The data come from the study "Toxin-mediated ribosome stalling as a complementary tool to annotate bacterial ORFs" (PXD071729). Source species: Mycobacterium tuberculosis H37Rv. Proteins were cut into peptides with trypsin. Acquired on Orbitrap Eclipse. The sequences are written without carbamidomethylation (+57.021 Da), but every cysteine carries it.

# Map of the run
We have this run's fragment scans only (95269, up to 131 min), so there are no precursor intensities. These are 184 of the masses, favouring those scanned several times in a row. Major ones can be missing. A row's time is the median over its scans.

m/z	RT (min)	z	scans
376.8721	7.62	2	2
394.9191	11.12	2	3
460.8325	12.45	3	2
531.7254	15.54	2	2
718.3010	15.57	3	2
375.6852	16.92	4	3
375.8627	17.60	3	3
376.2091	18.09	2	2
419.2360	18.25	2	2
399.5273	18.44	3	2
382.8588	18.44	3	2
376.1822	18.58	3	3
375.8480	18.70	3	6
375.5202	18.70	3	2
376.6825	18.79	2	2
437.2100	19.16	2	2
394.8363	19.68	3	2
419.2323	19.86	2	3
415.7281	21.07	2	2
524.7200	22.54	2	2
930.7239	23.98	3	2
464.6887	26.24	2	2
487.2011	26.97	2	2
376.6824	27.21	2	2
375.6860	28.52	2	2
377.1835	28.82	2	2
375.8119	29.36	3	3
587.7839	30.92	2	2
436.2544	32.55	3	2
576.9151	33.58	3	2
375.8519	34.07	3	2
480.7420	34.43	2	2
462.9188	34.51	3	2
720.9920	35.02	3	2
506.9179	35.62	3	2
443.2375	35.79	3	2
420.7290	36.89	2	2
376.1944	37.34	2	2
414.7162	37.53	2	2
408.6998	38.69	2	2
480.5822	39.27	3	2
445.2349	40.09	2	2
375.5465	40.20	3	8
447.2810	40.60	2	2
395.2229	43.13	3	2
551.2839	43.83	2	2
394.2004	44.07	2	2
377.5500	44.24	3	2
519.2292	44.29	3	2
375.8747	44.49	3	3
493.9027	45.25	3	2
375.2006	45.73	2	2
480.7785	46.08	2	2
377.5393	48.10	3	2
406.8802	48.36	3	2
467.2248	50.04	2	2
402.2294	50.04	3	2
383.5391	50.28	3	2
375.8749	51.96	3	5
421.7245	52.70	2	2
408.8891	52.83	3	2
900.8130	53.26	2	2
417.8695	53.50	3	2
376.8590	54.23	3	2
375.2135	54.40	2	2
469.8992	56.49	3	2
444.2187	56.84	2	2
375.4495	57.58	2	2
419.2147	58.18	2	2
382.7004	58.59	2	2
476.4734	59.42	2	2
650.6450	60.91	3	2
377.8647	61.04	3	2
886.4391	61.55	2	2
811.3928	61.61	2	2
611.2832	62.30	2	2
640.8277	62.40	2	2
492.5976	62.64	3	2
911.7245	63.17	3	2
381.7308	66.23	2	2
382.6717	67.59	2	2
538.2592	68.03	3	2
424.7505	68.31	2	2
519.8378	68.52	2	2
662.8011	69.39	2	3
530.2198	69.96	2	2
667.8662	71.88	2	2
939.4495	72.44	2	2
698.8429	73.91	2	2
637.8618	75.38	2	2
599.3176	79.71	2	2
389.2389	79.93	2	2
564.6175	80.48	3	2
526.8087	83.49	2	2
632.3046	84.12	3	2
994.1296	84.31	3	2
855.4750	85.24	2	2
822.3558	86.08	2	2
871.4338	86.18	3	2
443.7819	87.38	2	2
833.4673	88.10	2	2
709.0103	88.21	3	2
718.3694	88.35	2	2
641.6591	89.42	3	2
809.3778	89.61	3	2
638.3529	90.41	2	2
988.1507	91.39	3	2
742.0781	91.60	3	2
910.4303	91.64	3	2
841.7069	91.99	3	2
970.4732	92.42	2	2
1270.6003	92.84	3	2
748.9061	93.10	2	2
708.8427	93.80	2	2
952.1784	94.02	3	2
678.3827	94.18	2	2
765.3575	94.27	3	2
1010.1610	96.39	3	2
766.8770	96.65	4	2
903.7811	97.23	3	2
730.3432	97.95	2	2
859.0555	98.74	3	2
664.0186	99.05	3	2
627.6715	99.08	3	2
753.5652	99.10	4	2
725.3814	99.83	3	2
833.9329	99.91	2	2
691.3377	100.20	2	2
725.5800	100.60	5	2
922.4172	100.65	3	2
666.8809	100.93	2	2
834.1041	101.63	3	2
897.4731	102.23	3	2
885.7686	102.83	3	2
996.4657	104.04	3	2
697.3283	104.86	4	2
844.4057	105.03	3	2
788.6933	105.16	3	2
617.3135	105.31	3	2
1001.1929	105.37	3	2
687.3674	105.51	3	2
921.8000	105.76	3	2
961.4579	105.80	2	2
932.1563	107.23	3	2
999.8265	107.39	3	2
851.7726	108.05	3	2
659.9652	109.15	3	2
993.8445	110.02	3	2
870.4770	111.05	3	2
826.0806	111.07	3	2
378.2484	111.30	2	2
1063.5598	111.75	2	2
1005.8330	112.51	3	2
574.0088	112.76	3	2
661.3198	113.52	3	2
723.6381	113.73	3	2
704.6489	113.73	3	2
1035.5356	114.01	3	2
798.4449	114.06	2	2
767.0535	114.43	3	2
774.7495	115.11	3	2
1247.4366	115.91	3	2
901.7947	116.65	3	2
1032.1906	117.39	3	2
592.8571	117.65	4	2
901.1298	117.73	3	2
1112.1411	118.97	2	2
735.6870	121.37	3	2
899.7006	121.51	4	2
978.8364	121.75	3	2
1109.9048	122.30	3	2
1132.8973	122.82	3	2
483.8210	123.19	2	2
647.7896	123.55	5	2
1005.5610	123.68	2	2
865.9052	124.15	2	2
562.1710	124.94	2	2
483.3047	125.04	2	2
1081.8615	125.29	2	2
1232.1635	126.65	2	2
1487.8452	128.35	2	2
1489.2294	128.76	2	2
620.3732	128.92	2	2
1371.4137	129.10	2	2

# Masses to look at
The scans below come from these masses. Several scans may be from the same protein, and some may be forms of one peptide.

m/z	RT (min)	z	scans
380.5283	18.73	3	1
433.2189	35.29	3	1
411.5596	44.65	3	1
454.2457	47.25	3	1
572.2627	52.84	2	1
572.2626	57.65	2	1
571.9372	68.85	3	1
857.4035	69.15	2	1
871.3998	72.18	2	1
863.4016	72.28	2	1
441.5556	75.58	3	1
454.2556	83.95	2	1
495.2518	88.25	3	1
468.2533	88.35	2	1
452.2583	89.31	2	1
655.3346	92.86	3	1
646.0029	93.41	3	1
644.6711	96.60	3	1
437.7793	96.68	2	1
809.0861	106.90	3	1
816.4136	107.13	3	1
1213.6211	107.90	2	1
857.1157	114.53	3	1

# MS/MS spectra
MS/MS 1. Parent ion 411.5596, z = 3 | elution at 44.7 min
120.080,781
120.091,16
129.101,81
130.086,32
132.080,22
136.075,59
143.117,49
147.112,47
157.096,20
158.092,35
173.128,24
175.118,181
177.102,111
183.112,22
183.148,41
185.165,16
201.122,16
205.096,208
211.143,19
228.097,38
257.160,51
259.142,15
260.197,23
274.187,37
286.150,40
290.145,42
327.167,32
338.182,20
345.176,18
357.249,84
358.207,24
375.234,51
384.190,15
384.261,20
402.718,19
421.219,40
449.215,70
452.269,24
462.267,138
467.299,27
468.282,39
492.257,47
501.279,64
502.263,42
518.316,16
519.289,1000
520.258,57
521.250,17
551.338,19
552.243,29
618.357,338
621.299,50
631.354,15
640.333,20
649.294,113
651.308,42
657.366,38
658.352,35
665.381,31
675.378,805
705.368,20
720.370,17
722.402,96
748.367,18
Assigned peaks: 147.112 is y1; 260.197 is y2; 357.249 is y3; 286.150 is b2; 449.215 is b3; 520.258 is b4; 649.294 is b5; 748.367 is b6; 129.101 is y1-H2O; 130.086 is y1-NH3; 467.299 is y4-H2O; 468.282 is y4-NH3; 421.219 is a3; 492.257 is a4; 621.299 is a5; 720.370 is a6; 136.075 is imm(Y)
Possible sequences:
- REYAEVQPLK (0.90)
From: Adenosylhomocysteinase (ahcY, P9WGV3)
Probably mixed in: FGVGSTVR, charge 2, m/z 411.73; its peaks: 175.118 is y1; 205.096 is b2; 274.187 is y2; 375.234 is y3; 462.267 is y4; 519.289 is y5; 618.357 is y6; 675.378 is y7

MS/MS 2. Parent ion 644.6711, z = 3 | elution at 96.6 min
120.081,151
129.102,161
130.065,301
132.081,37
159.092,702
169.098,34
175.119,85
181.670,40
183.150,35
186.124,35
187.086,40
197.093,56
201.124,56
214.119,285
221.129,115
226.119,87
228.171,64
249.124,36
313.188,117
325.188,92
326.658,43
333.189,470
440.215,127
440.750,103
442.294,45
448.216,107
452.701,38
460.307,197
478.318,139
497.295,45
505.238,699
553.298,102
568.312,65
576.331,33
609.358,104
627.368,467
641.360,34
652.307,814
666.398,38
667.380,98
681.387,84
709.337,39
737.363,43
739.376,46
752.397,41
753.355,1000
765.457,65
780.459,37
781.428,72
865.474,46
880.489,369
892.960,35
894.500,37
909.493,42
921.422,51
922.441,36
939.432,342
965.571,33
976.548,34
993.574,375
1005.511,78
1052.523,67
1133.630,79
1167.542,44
Assigned peaks: 175.119 is y1; 333.189 is y3; 448.216 is y4; 505.238 is y5; 652.307 is y6; 326.658 is y6 2+; 753.355 is y7; 939.432 is y8; 1052.523 is y9; 1167.542 is y10; 214.119 is b2; 313.188 is b3; 666.398 is b6; 765.457 is b7; 880.489 is b8; 440.750 is b8 2+; 993.574 is b9; 497.295 is b9 2+; 921.422 is y8-H2O; 737.363 is y13-H2O 2+; 197.093 is b2-NH3; 325.188 is b6-NH3 2+; 976.548 is b9-NH3; 186.124 is a2; 221.129 is internal-TF-CO; 226.119 is internal-PQ; 228.171 is internal-VK; 249.124 is internal-TF; 440.215 is internal-PQVD; 553.298 is internal-PQVDL; 739.376 is internal-PQVDLW; 120.081 is imm(F); 159.092 is imm(W)
Possible sequences:
- VNVKPQVDLWTFGDTGR (0.99)
From: Adenosylhomocysteinase (ahcY, P9WGV3)

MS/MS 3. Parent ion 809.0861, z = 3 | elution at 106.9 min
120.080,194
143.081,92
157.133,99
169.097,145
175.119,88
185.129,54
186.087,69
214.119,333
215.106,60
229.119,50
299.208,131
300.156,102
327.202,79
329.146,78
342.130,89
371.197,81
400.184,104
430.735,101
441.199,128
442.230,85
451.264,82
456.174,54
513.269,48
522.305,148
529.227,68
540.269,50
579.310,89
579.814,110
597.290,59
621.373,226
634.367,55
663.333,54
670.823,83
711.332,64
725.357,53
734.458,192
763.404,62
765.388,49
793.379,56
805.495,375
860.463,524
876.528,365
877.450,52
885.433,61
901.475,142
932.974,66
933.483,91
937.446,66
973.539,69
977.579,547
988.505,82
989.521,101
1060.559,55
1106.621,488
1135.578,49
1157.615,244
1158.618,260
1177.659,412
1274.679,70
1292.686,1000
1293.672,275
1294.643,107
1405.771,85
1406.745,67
Assigned peaks: 663.333 is y6; 989.521 is y9; 1060.559 is y10; 1157.615 is y11; 579.310 is y11 2+; 765.388 is b7; 937.446 is b9; 120.080 is imm(F); 579.814 is y11 2+ iso1; 1158.618 is y11 iso1
Possible sequences:
- LYQFAAAGDLAFPAINVNDSVTK (0.90)
From: Adenosylhomocysteinase (ahcY, P9WGV3)
Probably mixed in: AAAIDAETAAIVAYLR, charge 2, m/z 809.94; its peaks: 143.081 is b2; 175.119 is y1; 214.119 is b3; 327.202 is b4; 442.230 is b5; 451.264 is y3; 513.269 is b6; 522.305 is y4; 621.373 is y5; 734.458 is y6; 805.495 is y7; 876.528 is y8; 885.433 is b10; 977.579 is y9; 1106.621 is y10; 1177.659 is y11; 1292.686 is y12; 1405.771 is y13

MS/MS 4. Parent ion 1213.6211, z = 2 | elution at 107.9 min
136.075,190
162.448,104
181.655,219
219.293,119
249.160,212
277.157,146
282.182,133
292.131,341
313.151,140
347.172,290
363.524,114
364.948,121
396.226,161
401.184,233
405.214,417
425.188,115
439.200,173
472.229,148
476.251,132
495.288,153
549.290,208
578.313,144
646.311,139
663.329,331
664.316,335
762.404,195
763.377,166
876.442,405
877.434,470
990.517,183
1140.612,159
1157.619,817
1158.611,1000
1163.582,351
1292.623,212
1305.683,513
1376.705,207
Compared with scan 3, the neutral mass is about 0.99 Da heavier. The peaks in common include scan 3's y6. Shifted by that mass: scan 3's y9 to 990.517, y11 to 1158.611.
Assigned peaks: 549.290 is y5; 663.329 is y6; 762.404 is y7; 877.434 is y8; 990.517 is y9; 1158.611 is y11; 1305.683 is y12; 1376.705 is y13; 277.157 is b2; 405.214 is b3; 646.311 is y6-NH3; 1140.612 is y11-H2O; 249.160 is a2; 282.182 is internal-PAI; 292.131 is internal-YQ; 347.172 is internal-QFA; 439.200 is internal-YQF; 136.075 is imm(Y)
Possible sequences:
- LYQFAAAGDLAFPAIN[+0.9840]VNDSVTK (0.60)
- LYQFAAAGDLAFPAINVN[+0.9840]DSVTK (0.30)
Positional isomers that this scan does not fully resolve.
From: Adenosylhomocysteinase (ahcY, P9WGV3)

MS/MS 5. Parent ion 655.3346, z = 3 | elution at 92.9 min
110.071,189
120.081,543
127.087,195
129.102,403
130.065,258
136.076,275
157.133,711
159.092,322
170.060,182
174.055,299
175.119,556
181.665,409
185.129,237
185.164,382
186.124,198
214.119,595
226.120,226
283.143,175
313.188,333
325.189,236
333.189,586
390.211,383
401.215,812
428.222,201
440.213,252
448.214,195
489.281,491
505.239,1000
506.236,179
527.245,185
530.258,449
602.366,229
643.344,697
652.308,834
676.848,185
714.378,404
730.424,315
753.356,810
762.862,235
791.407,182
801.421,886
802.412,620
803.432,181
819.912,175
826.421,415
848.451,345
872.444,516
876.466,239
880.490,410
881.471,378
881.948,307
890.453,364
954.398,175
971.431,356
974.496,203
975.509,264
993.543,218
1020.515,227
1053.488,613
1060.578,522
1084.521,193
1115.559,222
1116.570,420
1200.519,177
Compared with scan 2, this peptide measures about 31.99 Da heavier. The peaks in common include that scan's b3, b8, y1, y3, y4, y5, y6 and y7. Moved by the same mass: scan 2's y8 to 971.431, y9 to 1084.521.
Assigned peaks: 175.119 is y1; 333.189 is y3; 448.214 is y4; 505.239 is y5; 652.308 is y6; 753.356 is y7; 971.431 is y8; 1084.521 is y9; 826.421 is y14 2+; 214.119 is b2; 313.188 is b3; 880.490 is b8; 954.398 is y8-NH3; 325.189 is b6-NH3 2+; 186.124 is a2; 440.213 is internal-PQVD; 120.081 is imm(F); 159.092 is imm(W)
Possible sequences:
- VNVKPQVDLW[+31.9898]TFGDTGR (0.90)
From: Adenosylhomocysteinase (ahcY, P9WGV3)

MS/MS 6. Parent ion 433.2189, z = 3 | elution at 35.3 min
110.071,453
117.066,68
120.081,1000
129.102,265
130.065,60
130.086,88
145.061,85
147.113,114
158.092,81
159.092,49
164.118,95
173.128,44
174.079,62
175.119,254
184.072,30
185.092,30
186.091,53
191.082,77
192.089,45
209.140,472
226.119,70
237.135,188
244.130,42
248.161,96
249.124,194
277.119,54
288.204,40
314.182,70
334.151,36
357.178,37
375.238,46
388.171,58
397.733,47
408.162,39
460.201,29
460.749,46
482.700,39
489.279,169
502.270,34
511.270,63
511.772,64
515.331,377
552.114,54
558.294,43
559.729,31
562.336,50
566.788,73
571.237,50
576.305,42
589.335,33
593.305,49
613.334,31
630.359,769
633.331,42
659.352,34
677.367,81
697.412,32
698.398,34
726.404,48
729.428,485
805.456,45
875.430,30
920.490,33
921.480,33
Assigned peaks: 147.113 is y1; 248.161 is y2; 562.336 is y4; 677.367 is y5; 805.456 is y6; 920.490 is y7; 460.749 is y7 2+; 511.270 is y8 2+; 277.119 is b2; 129.102 is y1-H2O; 130.086 is y1-NH3; 659.352 is y5-H2O; 502.270 is y8-H2O 2+; 566.788 is y9-H2O 2+; 249.124 is a2; 120.081 is imm(F); 159.092 is imm(W); 511.772 is y8 2+ iso1
Possible sequences:
- FETDKDKWTK (0.99)
From: Adenosylhomocysteinase (ahcY, P9WGV3)
Probably mixed in: HVDALGVR, charge 2, m/z 433.75; its peaks: 175.119 is y1; 237.135 is b2; 515.331 is y5; 593.305 is b6; 630.359 is y6; 729.428 is y7

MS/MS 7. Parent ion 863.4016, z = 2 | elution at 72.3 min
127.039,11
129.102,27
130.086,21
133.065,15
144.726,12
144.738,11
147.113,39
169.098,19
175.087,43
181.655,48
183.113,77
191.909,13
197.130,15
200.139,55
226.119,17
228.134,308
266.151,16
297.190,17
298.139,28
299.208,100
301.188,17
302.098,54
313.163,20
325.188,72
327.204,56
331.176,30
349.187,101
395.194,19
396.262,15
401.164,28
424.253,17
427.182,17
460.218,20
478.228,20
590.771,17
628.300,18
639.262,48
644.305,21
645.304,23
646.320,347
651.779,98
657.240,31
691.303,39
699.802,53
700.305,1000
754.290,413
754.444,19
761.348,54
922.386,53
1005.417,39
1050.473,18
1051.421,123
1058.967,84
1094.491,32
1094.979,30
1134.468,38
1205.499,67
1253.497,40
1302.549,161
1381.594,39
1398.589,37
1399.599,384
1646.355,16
Assigned peaks: 147.113 is y1; 349.187 is y2; 478.228 is y3; 646.320 is y5; 761.348 is y6; 1005.417 is y8; 1134.468 is y9; 1205.499 is y10; 1302.549 is y11; 651.779 is y11 2+; 1399.599 is y12; 700.305 is y12 2+; 228.134 is b3; 327.204 is b4; 424.253 is b5; 129.102 is y1-H2O; 130.086 is y1-NH3; 331.176 is y2-H2O; 460.218 is y3-H2O; 1381.594 is y12-H2O; 691.303 is y12-H2O 2+; 200.139 is a3; 299.208 is a4; 396.262 is a5; 169.098 is internal-PA; 197.130 is internal-VP; 266.151 is internal-PPA; 298.139 is internal-PAE; 395.194 is internal-PPAE; 427.182 is internal-PAEE; 639.262 is internal-PPAEED; 657.240 is internal-PAEEDD
Possible sequences:
- AGVVPPAEEDDPAEW[+15.9949]K (0.90)
From: Adenosylhomocysteinase (ahcY, P9WGV3)

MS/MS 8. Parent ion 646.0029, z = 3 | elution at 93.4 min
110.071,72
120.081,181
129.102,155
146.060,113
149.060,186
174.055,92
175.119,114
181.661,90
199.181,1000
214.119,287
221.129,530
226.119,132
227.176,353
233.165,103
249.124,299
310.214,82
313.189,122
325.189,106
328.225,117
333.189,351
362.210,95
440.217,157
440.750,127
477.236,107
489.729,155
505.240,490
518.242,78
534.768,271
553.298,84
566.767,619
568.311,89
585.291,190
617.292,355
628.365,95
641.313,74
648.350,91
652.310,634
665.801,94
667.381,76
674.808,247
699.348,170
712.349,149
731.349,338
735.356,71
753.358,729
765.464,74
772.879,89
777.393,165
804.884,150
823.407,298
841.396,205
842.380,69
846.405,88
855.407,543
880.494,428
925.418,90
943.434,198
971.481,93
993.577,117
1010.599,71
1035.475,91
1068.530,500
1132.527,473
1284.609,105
Relative to scan 2, the neutral mass is about 4.00 Da heavier. Shared peaks include that scan's b8, b8 2+, b9, y1, y3, y5, y6 and y7. Shifted by that mass: scan 2's y8 to 943.434.
Assigned peaks: 175.119 is y1; 333.189 is y3; 505.240 is y5; 652.310 is y6; 753.358 is y7; 943.434 is y8; 214.119 is b2; 313.189 is b3; 765.464 is b7; 880.494 is b8; 440.750 is b8 2+; 993.577 is b9; 925.418 is y8-H2O; 325.189 is b6-NH3 2+; 440.217 is internal-PQVD; 553.298 is internal-PQVDL; 120.081 is imm(F)
Possible sequences:
- VNVKPQVDLW[+3.9949]TFGDTGR (0.90)
From: Adenosylhomocysteinase (ahcY, P9WGV3)

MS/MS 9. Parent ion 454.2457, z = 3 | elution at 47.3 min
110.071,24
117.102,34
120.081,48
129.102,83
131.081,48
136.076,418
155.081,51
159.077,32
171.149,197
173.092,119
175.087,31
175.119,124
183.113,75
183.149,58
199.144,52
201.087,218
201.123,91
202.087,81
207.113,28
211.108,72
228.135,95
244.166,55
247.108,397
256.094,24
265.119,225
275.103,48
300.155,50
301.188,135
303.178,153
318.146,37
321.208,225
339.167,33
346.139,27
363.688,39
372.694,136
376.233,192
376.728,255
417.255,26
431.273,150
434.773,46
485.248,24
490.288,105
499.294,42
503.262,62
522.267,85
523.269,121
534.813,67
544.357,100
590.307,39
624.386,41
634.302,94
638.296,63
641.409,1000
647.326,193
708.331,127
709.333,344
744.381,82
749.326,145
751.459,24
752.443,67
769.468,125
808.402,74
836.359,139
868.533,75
Assigned peaks: 175.119 is y1; 303.178 is y3; 431.273 is y4; 544.357 is y5; 641.409 is y6; 321.208 is y6 2+; 769.468 is y7; 868.533 is y8; 434.773 is y8 2+; 499.294 is y9 2+; 534.813 is y10 2+; 624.386 is y6-NH3; 752.443 is y7-NH3; 376.728 is y7-NH3 2+; 490.288 is y9-H2O 2+; 275.103 is b2-H2O; 346.139 is b3-H2O; 265.119 is a2; 173.092 is internal-AE-CO; 201.087 is internal-AE; 228.135 is internal-VQ; 300.155 is internal-AEV; 136.076 is imm(Y)
Possible sequences:
- EYAEVQPLKGAR (0.99)
From: Adenosylhomocysteinase (ahcY, P9WGV3)
Probably mixed in: YPGTQWR, charge 2, m/z 454.23; its peaks: 318.146 is b3; 590.307 is y4; 647.326 is y5; 744.381 is y6

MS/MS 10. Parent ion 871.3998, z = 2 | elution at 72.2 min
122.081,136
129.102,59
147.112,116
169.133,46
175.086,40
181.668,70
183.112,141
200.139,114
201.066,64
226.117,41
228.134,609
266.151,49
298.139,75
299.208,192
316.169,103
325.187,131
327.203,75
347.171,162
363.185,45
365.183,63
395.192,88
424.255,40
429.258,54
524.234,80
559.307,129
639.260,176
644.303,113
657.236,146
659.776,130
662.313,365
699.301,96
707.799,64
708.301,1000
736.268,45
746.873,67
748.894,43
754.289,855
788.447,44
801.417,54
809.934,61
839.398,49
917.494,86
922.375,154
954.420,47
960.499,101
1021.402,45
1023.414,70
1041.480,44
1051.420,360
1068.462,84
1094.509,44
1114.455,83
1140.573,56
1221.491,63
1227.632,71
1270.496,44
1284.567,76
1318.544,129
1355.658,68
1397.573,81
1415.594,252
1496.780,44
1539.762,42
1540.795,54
Relative to scan 7, the neutral mass is about 16.00 Da heavier. Shared peaks include that scan's b3, b4, b5 and y1. Moved by the same mass: that scan's y2 to 365.183, y5 to 662.313, y8 to 1021.402, y10 to 1221.491, y11 to 1318.544.
Assigned peaks: 147.112 is y1; 365.183 is y2; 662.313 is y5; 1021.402 is y8; 1221.491 is y10; 1318.544 is y11; 659.776 is y11 2+; 1415.594 is y12; 708.301 is y12 2+; 228.134 is b3; 327.203 is b4; 424.255 is b5; 129.102 is y1-H2O; 347.171 is y2-H2O; 644.303 is y5-H2O; 1397.573 is y12-H2O; 699.301 is y12-H2O 2+; 200.139 is a3; 299.208 is a4; 266.151 is internal-PPA; 298.139 is internal-PAE; 395.192 is internal-PPAE; 524.234 is internal-PPAEE; 639.260 is internal-PPAEED; 657.236 is internal-PAEEDD
Possible sequences:
- AGVVPPAEEDDPAEW[+31.9898]K (0.90)
From: Adenosylhomocysteinase (ahcY, P9WGV3)

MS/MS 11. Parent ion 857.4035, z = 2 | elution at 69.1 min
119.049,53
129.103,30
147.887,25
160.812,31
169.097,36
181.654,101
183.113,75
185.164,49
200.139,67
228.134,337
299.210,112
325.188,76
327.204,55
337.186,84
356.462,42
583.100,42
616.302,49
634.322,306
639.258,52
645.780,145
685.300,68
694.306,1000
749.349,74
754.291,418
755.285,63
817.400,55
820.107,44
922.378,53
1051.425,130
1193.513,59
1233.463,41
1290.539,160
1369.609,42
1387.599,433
Assigned peaks: 337.186 is y2; 634.322 is y5; 749.349 is y6; 1193.513 is y10; 1290.539 is y11; 645.780 is y11 2+; 1387.599 is y12; 694.306 is y12 2+; 228.134 is b3; 327.204 is b4; 129.103 is y1-H2O; 616.302 is y5-H2O; 1369.609 is y12-H2O; 685.300 is y12-H2O 2+; 200.139 is a3; 299.210 is a4; 169.097 is internal-PA
Possible sequences:
- AGVVPPAEEDDPAEW[+3.9949]K (0.40)
- another sequence or form (0.60)
From: Adenosylhomocysteinase (ahcY, P9WGV3), if the peptide is right

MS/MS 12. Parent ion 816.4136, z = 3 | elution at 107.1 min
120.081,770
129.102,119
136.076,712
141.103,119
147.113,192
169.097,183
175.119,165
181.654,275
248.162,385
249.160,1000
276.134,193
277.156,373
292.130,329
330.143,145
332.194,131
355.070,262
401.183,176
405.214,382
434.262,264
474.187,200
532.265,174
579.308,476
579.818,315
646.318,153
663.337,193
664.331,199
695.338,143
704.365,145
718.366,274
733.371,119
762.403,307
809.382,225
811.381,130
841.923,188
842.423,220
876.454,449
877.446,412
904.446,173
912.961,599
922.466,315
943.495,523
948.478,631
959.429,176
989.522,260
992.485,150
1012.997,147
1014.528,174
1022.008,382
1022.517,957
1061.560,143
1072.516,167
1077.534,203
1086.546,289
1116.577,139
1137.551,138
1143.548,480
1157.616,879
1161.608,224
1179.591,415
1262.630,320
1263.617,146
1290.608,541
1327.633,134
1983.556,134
Compared with scan 3, this peptide measures about 21.98 Da heavier. Recurring here: that scan's y6, y9, y11 and y11 2+. Shifted by that mass: that scan's b9 to 959.429.
Assigned peaks: 147.113 is y1; 248.162 is y2; 434.262 is y4; 663.337 is y6; 762.403 is y7; 876.454 is y8; 989.522 is y9; 1157.616 is y11; 579.308 is y11 2+; 841.923 is y16 2+; 877.446 is y17 2+; 912.961 is y18 2+; 948.478 is y19 2+; 1022.008 is y20 2+; 277.156 is b2; 405.214 is b3; 959.429 is b9; 1072.516 is b10; 1143.548 is b11; 1290.608 is b12; 129.102 is y1-H2O; 532.265 is y5-NH3; 904.446 is y18-NH3 2+; 1012.997 is y20-H2O 2+; 1077.534 is y21-NH3 2+; 249.160 is a2; 1262.630 is a12; 141.103 is internal-PA-CO; 169.097 is internal-PA; 276.134 is internal-QF; 292.130 is internal-YQ; 120.081 is imm(F); 136.076 is imm(Y); 842.423 is y16 2+ iso1
Possible sequences:
- LYQFAAAGDLAFPAINVNDSVTK plus a sodium ion in place of a proton (+21.982 Da), site not determined (0.90)
From: Adenosylhomocysteinase (ahcY, P9WGV3)

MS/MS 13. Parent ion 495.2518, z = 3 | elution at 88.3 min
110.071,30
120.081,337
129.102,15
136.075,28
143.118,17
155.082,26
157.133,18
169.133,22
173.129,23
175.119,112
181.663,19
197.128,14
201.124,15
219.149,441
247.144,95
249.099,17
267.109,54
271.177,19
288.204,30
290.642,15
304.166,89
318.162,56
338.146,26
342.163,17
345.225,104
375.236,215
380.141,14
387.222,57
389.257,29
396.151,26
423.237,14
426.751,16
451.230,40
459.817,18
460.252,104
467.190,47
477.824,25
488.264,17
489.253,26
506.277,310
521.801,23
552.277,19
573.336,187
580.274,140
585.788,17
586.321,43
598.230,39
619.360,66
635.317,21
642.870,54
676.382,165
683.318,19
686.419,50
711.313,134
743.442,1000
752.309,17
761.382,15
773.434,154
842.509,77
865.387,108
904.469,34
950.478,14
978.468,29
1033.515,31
Assigned peaks: 175.119 is y1; 288.204 is y2; 375.236 is y3; 506.277 is y4; 619.360 is y5; 676.382 is y6; 773.434 is y7; 387.222 is y7 2+; 904.469 is y8; 1033.515 is y9; 585.788 is y10 2+; 451.230 is b4; 580.274 is b5; 290.642 is b5 2+; 711.313 is b6; 865.387 is b8; 978.468 is b9; 271.177 is y2-NH3; 488.264 is y4-H2O; 157.133 is a2; 423.237 is a4; 552.277 is a5; 683.318 is a6; 950.478 is a9; 489.253 is precursor-H2O 3+; 338.146 is internal-AEH; 396.151 is internal-EHE; 467.190 is internal-AEHE; 110.071 is imm(H)
Possible sequences:
- IAEHEMPGLMSLR (0.99)
From: Adenosylhomocysteinase (ahcY, P9WGV3)
Probably mixed in: FVGLIDAVR, charge 2, m/z 495.29; its peaks: 247.144 is b2; 304.166 is b3; 345.225 is y3; 460.252 is y4; 573.336 is y5; 686.419 is y6; 743.442 is y7; 842.509 is y8

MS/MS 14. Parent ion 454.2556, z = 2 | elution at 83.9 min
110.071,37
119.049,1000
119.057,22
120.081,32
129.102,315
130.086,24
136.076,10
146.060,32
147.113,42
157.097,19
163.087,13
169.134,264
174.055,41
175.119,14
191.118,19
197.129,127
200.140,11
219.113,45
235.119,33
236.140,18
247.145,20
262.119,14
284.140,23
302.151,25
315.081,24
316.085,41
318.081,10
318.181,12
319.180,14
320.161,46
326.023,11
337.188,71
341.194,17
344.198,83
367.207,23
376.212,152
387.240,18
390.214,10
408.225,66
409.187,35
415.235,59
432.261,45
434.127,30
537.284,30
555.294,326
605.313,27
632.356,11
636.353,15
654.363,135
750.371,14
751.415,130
Assigned peaks: 147.113 is y1; 337.188 is y2; 408.225 is y3; 555.294 is y4; 654.363 is y5; 751.415 is y6; 376.212 is y6 2+; 157.097 is b2; 130.086 is y1-NH3; 319.180 is y2-H2O; 320.161 is y2-NH3; 390.214 is y3-H2O; 537.284 is y4-H2O; 236.140 is b3-H2O; 129.102 is a2; 318.181 is internal-VFA; 344.198 is internal-PVF; 409.187 is internal-FAW[+3.9949]; 415.235 is internal-PVFA; 605.313 is internal-PVFAW[+3.9949]; 120.081 is imm(F)
Possible sequences:
- GVPVFAW[+3.9949]K (0.90)
From: Adenosylhomocysteinase (ahcY, P9WGV3)

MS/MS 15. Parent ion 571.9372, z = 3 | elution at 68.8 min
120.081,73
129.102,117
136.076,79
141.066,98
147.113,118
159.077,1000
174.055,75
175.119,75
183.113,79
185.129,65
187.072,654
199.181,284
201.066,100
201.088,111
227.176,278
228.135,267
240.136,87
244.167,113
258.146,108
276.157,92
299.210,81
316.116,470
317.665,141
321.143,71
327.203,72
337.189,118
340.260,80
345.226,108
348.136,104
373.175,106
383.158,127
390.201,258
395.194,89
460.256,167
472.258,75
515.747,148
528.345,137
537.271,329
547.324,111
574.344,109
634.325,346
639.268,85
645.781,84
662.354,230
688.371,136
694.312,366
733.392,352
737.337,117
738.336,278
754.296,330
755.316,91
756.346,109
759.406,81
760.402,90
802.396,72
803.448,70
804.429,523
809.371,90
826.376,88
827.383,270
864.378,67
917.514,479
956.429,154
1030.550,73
Relative to scan 7, this peptide measures about 12.00 Da lighter. Shared peaks include that scan's b3, b4 and y1. Moved by the same mass, divided by the ion's charge: scan 7's y2 to 337.189, y5 to 634.325, y11 2+ to 645.781, y12 2+ to 694.312.
Assigned peaks: 147.113 is y1; 337.189 is y2; 537.271 is y4; 634.325 is y5; 317.665 is y5 2+; 864.378 is y7; 645.781 is y11 2+; 694.312 is y12 2+; 228.135 is b3; 327.203 is b4; 129.102 is y1-H2O; 574.344 is b7-H2O; 299.210 is a4
Possible sequences:
- AGVVPPAEEDDPAEW[+3.9949]K (0.90)
From: Adenosylhomocysteinase (ahcY, P9WGV3)

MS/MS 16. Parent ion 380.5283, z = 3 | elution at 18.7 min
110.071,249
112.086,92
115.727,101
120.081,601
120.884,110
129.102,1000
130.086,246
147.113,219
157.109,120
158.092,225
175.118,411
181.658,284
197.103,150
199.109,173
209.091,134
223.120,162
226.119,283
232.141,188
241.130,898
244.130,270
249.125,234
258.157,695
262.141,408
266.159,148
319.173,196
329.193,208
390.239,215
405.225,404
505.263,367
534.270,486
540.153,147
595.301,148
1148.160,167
Assigned peaks: 147.113 is y1; 262.141 is y2; 390.239 is y3; 505.263 is y4; 258.157 is b2; 405.225 is b3; 534.270 is b4; 129.102 is y1-H2O; 130.086 is y1-NH3; 244.130 is y2-H2O; 241.130 is b2-NH3; 112.086 is imm(R-NH3); 120.081 is imm(F)
Possible sequences:
- TRFETDKDK (0.99)
From: Adenosylhomocysteinase (ahcY, P9WGV3)

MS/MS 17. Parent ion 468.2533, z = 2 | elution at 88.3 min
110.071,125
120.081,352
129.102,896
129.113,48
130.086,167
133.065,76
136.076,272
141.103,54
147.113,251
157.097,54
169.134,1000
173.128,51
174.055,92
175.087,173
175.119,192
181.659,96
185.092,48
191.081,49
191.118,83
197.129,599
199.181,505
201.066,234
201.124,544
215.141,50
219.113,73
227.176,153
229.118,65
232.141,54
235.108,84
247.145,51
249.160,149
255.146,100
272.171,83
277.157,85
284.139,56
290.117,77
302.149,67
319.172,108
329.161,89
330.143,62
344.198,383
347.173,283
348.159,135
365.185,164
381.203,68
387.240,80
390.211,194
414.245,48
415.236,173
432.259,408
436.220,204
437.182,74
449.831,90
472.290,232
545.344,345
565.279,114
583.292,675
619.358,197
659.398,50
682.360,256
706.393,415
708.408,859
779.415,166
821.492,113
Compared with scan 14, the neutral mass is about 28.00 Da heavier. Recurring here: that scan's b2 and y1. Moved by the same mass: that scan's y2 to 365.185, y3 to 436.220, y4 to 583.292, y5 to 682.360, y6 to 779.415.
Assigned peaks: 147.113 is y1; 365.185 is y2; 436.220 is y3; 583.292 is y4; 682.360 is y5; 779.415 is y6; 390.211 is y6 2+; 157.097 is b2; 130.086 is y1-NH3; 347.173 is y2-H2O; 348.159 is y2-NH3; 565.279 is y4-H2O; 129.102 is a2; 344.198 is internal-PVF; 415.236 is internal-PVFA; 437.182 is internal-FAW[+31.9898]; 120.081 is imm(F)
Possible sequences:
- GVPVFAW[+31.9898]K (0.90)
From: Adenosylhomocysteinase (ahcY, P9WGV3)

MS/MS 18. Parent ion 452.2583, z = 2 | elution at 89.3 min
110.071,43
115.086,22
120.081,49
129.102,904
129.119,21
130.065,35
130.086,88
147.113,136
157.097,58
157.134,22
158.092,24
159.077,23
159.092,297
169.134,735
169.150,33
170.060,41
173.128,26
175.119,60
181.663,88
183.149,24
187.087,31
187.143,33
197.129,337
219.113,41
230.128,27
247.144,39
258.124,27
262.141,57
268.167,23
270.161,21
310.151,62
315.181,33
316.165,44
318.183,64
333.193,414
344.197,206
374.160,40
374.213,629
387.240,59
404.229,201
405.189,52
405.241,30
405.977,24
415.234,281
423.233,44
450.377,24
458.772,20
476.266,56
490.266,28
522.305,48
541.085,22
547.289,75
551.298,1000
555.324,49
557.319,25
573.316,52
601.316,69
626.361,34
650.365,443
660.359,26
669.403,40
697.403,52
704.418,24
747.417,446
Relative to scan 14, this peptide measures about 3.99 Da lighter. Recurring here: that scan's b2 and y1. Moved by the same mass: scan 14's y2 to 333.193, y3 to 404.229, y4 to 551.298, y5 to 650.365, y6 to 747.417.
Assigned peaks: 147.113 is y1; 333.193 is y2; 404.229 is y3; 551.298 is y4; 650.365 is y5; 747.417 is y6; 374.213 is y6 2+; 157.097 is b2; 130.086 is y1-NH3; 315.181 is y2-H2O; 316.165 is y2-NH3; 415.234 is y7-NH3 2+; 129.102 is a2; 169.134 is internal-VP-CO; 197.129 is internal-VP; 219.113 is internal-FA; 230.128 is internal-AW-CO; 247.144 is internal-VF; 258.124 is internal-AW; 318.183 is internal-VFA; 344.197 is internal-PVF; 405.189 is internal-FAW; 601.316 is internal-PVFAW; 120.081 is imm(F); 159.092 is imm(W)
Possible sequences:
- GVPVFAWK (0.99)
From: Adenosylhomocysteinase (ahcY, P9WGV3)

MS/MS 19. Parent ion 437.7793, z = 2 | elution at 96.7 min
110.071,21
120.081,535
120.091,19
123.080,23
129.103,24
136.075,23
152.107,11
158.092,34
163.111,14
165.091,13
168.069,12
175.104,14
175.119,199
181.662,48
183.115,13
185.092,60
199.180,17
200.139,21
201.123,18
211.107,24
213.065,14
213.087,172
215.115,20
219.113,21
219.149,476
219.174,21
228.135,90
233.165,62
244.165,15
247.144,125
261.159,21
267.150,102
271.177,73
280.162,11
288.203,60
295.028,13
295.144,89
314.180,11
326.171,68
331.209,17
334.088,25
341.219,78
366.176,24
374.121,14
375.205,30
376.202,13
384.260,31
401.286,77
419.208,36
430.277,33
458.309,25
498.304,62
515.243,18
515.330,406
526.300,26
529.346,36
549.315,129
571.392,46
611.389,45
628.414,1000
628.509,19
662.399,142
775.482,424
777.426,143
Assigned peaks: 175.119 is y1; 288.203 is y2; 401.286 is y3; 515.330 is y4; 628.414 is y5; 775.482 is y6; 247.144 is b2; 158.092 is y1-NH3; 271.177 is y2-NH3; 384.260 is y3-NH3; 498.304 is y4-NH3; 611.389 is y5-NH3; 219.149 is a2; 200.139 is internal-LN-CO; 228.135 is internal-LN; 233.165 is internal-FL-CO; 261.159 is internal-FL; 341.219 is internal-LNL; 375.205 is internal-FLN; 120.081 is imm(F)
Possible sequences:
- VFLNLLR (0.99)
From: Adenosylhomocysteinase (ahcY, P9WGV3)

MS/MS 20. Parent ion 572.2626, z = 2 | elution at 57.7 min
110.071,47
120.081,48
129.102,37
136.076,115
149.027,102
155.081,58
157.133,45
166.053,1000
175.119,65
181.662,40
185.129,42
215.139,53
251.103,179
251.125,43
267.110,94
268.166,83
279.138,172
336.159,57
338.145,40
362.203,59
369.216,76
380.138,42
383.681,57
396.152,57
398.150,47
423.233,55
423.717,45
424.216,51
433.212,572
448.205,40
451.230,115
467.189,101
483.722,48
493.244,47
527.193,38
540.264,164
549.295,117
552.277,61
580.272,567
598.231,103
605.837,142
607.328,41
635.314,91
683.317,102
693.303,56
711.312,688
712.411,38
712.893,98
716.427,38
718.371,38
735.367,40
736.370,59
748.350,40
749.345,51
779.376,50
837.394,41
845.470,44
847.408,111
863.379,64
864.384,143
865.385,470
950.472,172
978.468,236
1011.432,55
Relative to scan 13, this peptide measures about 340.22 Da lighter. The peaks in common include scan 13's b4, b5, b6, b8 and b9. Moved by the same mass: that scan's y4 to 166.053 (y1 here), y5 to 279.138 (y2 here), y6 to 336.159 (y3 here), y7 to 433.212 (y4 here).
Assigned peaks: 166.053 is y1; 279.138 is y2; 336.159 is y3; 433.212 is y4; 185.129 is b2; 451.230 is b4; 580.272 is b5; 711.312 is b6; 865.385 is b8; 978.468 is b9; 215.139 is y2-CH4SO; 369.216 is y4-CH4SO; 157.133 is a2; 423.233 is a4; 552.277 is a5; 683.317 is a6; 837.394 is a8; 950.472 is a9; 540.264 is precursor-CH4SO 2+; 155.081 is internal-PG; 267.110 is internal-EH; 268.166 is internal-PGL; 338.145 is internal-AEH; 380.138 is internal-HEM-H2O; 396.152 is internal-EHE; 398.150 is internal-HEM; 467.189 is internal-AEHE; 527.193 is internal-EHEM; 110.071 is imm(H)
Possible sequences:
- IAEHEMPGLM[+15.9949] (0.99)
From: Adenosylhomocysteinase (ahcY, P9WGV3)

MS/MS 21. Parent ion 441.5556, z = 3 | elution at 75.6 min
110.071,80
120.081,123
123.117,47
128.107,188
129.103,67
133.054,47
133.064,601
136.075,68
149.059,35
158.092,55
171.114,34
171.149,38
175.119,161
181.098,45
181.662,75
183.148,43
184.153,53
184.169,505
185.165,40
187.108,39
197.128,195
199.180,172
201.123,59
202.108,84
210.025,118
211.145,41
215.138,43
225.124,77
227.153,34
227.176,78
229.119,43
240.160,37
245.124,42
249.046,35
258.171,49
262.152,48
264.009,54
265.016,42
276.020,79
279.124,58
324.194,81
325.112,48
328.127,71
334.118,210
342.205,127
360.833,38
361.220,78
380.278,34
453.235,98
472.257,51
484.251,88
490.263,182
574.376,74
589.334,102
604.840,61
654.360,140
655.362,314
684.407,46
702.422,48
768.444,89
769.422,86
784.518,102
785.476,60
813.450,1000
Assigned peaks: no ion series assigned
Possible sequences: no peptide assigned

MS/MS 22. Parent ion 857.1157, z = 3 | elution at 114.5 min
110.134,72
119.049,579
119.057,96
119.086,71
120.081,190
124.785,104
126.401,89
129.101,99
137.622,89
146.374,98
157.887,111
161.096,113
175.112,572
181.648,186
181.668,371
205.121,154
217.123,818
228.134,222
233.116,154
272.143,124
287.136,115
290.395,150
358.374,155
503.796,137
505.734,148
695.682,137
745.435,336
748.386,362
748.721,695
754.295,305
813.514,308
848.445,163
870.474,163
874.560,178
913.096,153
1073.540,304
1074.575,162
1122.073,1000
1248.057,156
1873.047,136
Assigned peaks: 874.560 is y7; 745.435 is y12 2+; 1073.540 is y18 2+; 1122.073 is y19 2+; 228.134 is b3; 120.081 is imm(F)
Possible sequences:
- AGVVPPAEEDDPAEW[+3.9949]KVFLNLLR (0.35)
- another sequence or form (0.65)
From: Adenosylhomocysteinase (ahcY, P9WGV3), if the peptide is right

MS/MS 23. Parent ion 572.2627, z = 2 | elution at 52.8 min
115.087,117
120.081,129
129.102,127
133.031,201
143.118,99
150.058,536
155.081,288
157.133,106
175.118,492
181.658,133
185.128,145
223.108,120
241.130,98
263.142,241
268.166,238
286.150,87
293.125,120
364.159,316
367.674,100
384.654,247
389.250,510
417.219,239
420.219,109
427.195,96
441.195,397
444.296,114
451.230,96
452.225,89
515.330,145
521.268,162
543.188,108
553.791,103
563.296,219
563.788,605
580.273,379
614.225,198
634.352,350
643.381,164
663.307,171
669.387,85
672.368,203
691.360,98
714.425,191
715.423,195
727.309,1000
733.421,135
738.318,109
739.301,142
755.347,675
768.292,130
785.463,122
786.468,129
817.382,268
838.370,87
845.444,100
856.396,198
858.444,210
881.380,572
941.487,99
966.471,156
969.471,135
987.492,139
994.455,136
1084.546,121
The same precursor as scan 20, but 5 min earlier. A modification may sit on another residue here, which would move the fragments between the two sites. Shared peaks include scan 20's b2, b4 and b5.
Assigned peaks: 150.058 is y1; 263.142 is y2; 417.219 is y4; 185.128 is b2; 451.230 is b4; 580.273 is b5; 727.309 is b6; 364.159 is b6 2+; 881.380 is b8; 441.195 is b8 2+; 994.455 is b9; 663.307 is b6-CH4SO; 817.382 is b8-CH4SO; 157.133 is a2; 966.471 is a9; 268.166 is internal-PGL; 543.188 is internal-EHEM[+15.9949]
Possible sequences:
- IAEHEM[+15.9949]PGLM (0.99)
From: Adenosylhomocysteinase (ahcY, P9WGV3)

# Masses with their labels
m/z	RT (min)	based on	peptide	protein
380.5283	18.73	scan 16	TRFETDKDK	ahcY
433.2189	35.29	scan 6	FETDKDKWTK	ahcY
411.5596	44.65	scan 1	REYAEVQPLK	ahcY
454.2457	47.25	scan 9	EYAEVQPLKGAR	ahcY
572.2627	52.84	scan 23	IAEHEM[+15.9949]PGLM	ahcY
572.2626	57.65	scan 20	IAEHEMPGLM[+15.9949]	ahcY
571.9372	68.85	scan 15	AGVVPPAEEDDPAEW[+3.9949]K	ahcY
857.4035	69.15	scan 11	AGVVPPAEEDDPAEW[+3.9949]K (only a guess)	ahcY, if the peptide is right
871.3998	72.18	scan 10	AGVVPPAEEDDPAEW[+31.9898]K	ahcY
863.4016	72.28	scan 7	AGVVPPAEEDDPAEW[+15.9949]K	ahcY
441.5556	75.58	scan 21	unassigned	-
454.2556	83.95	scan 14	GVPVFAW[+3.9949]K	ahcY
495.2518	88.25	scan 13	IAEHEMPGLMSLR	ahcY
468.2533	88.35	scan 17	GVPVFAW[+31.9898]K	ahcY
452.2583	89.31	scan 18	GVPVFAWK	ahcY
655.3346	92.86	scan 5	VNVKPQVDLW[+31.9898]TFGDTGR	ahcY
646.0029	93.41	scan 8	VNVKPQVDLW[+3.9949]TFGDTGR	ahcY
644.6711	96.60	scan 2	VNVKPQVDLWTFGDTGR	ahcY
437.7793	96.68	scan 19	VFLNLLR	ahcY
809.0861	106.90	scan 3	LYQFAAAGDLAFPAINVNDSVTK	ahcY
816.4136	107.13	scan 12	LYQFAAAGDLAFPAINVNDSVTK with a sodium ion in place of a proton (+21.982 Da); the site is not settled	ahcY
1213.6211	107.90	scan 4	LYQFAAAGDLAFPAIN[+0.9840]VNDSVTK (site uncertain)	ahcY
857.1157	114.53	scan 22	AGVVPPAEEDDPAEW[+3.9949]KVFLNLLR (only a guess)	ahcY, if the peptide is right

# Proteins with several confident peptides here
- Scans 1, 2, 3, 4, 5, 6, 7, 8, 9, 10, 12, 13, 14, 15, 16, 17, 18, 19, 20 and 23: 11 peptides of Adenosylhomocysteinase (ahcY, P9WGV3). These scans cover residues 38-63, 119-126, 173-207, 226-248 and 381-397 of its 495 residues. Scans 11 and 22 may belong here too.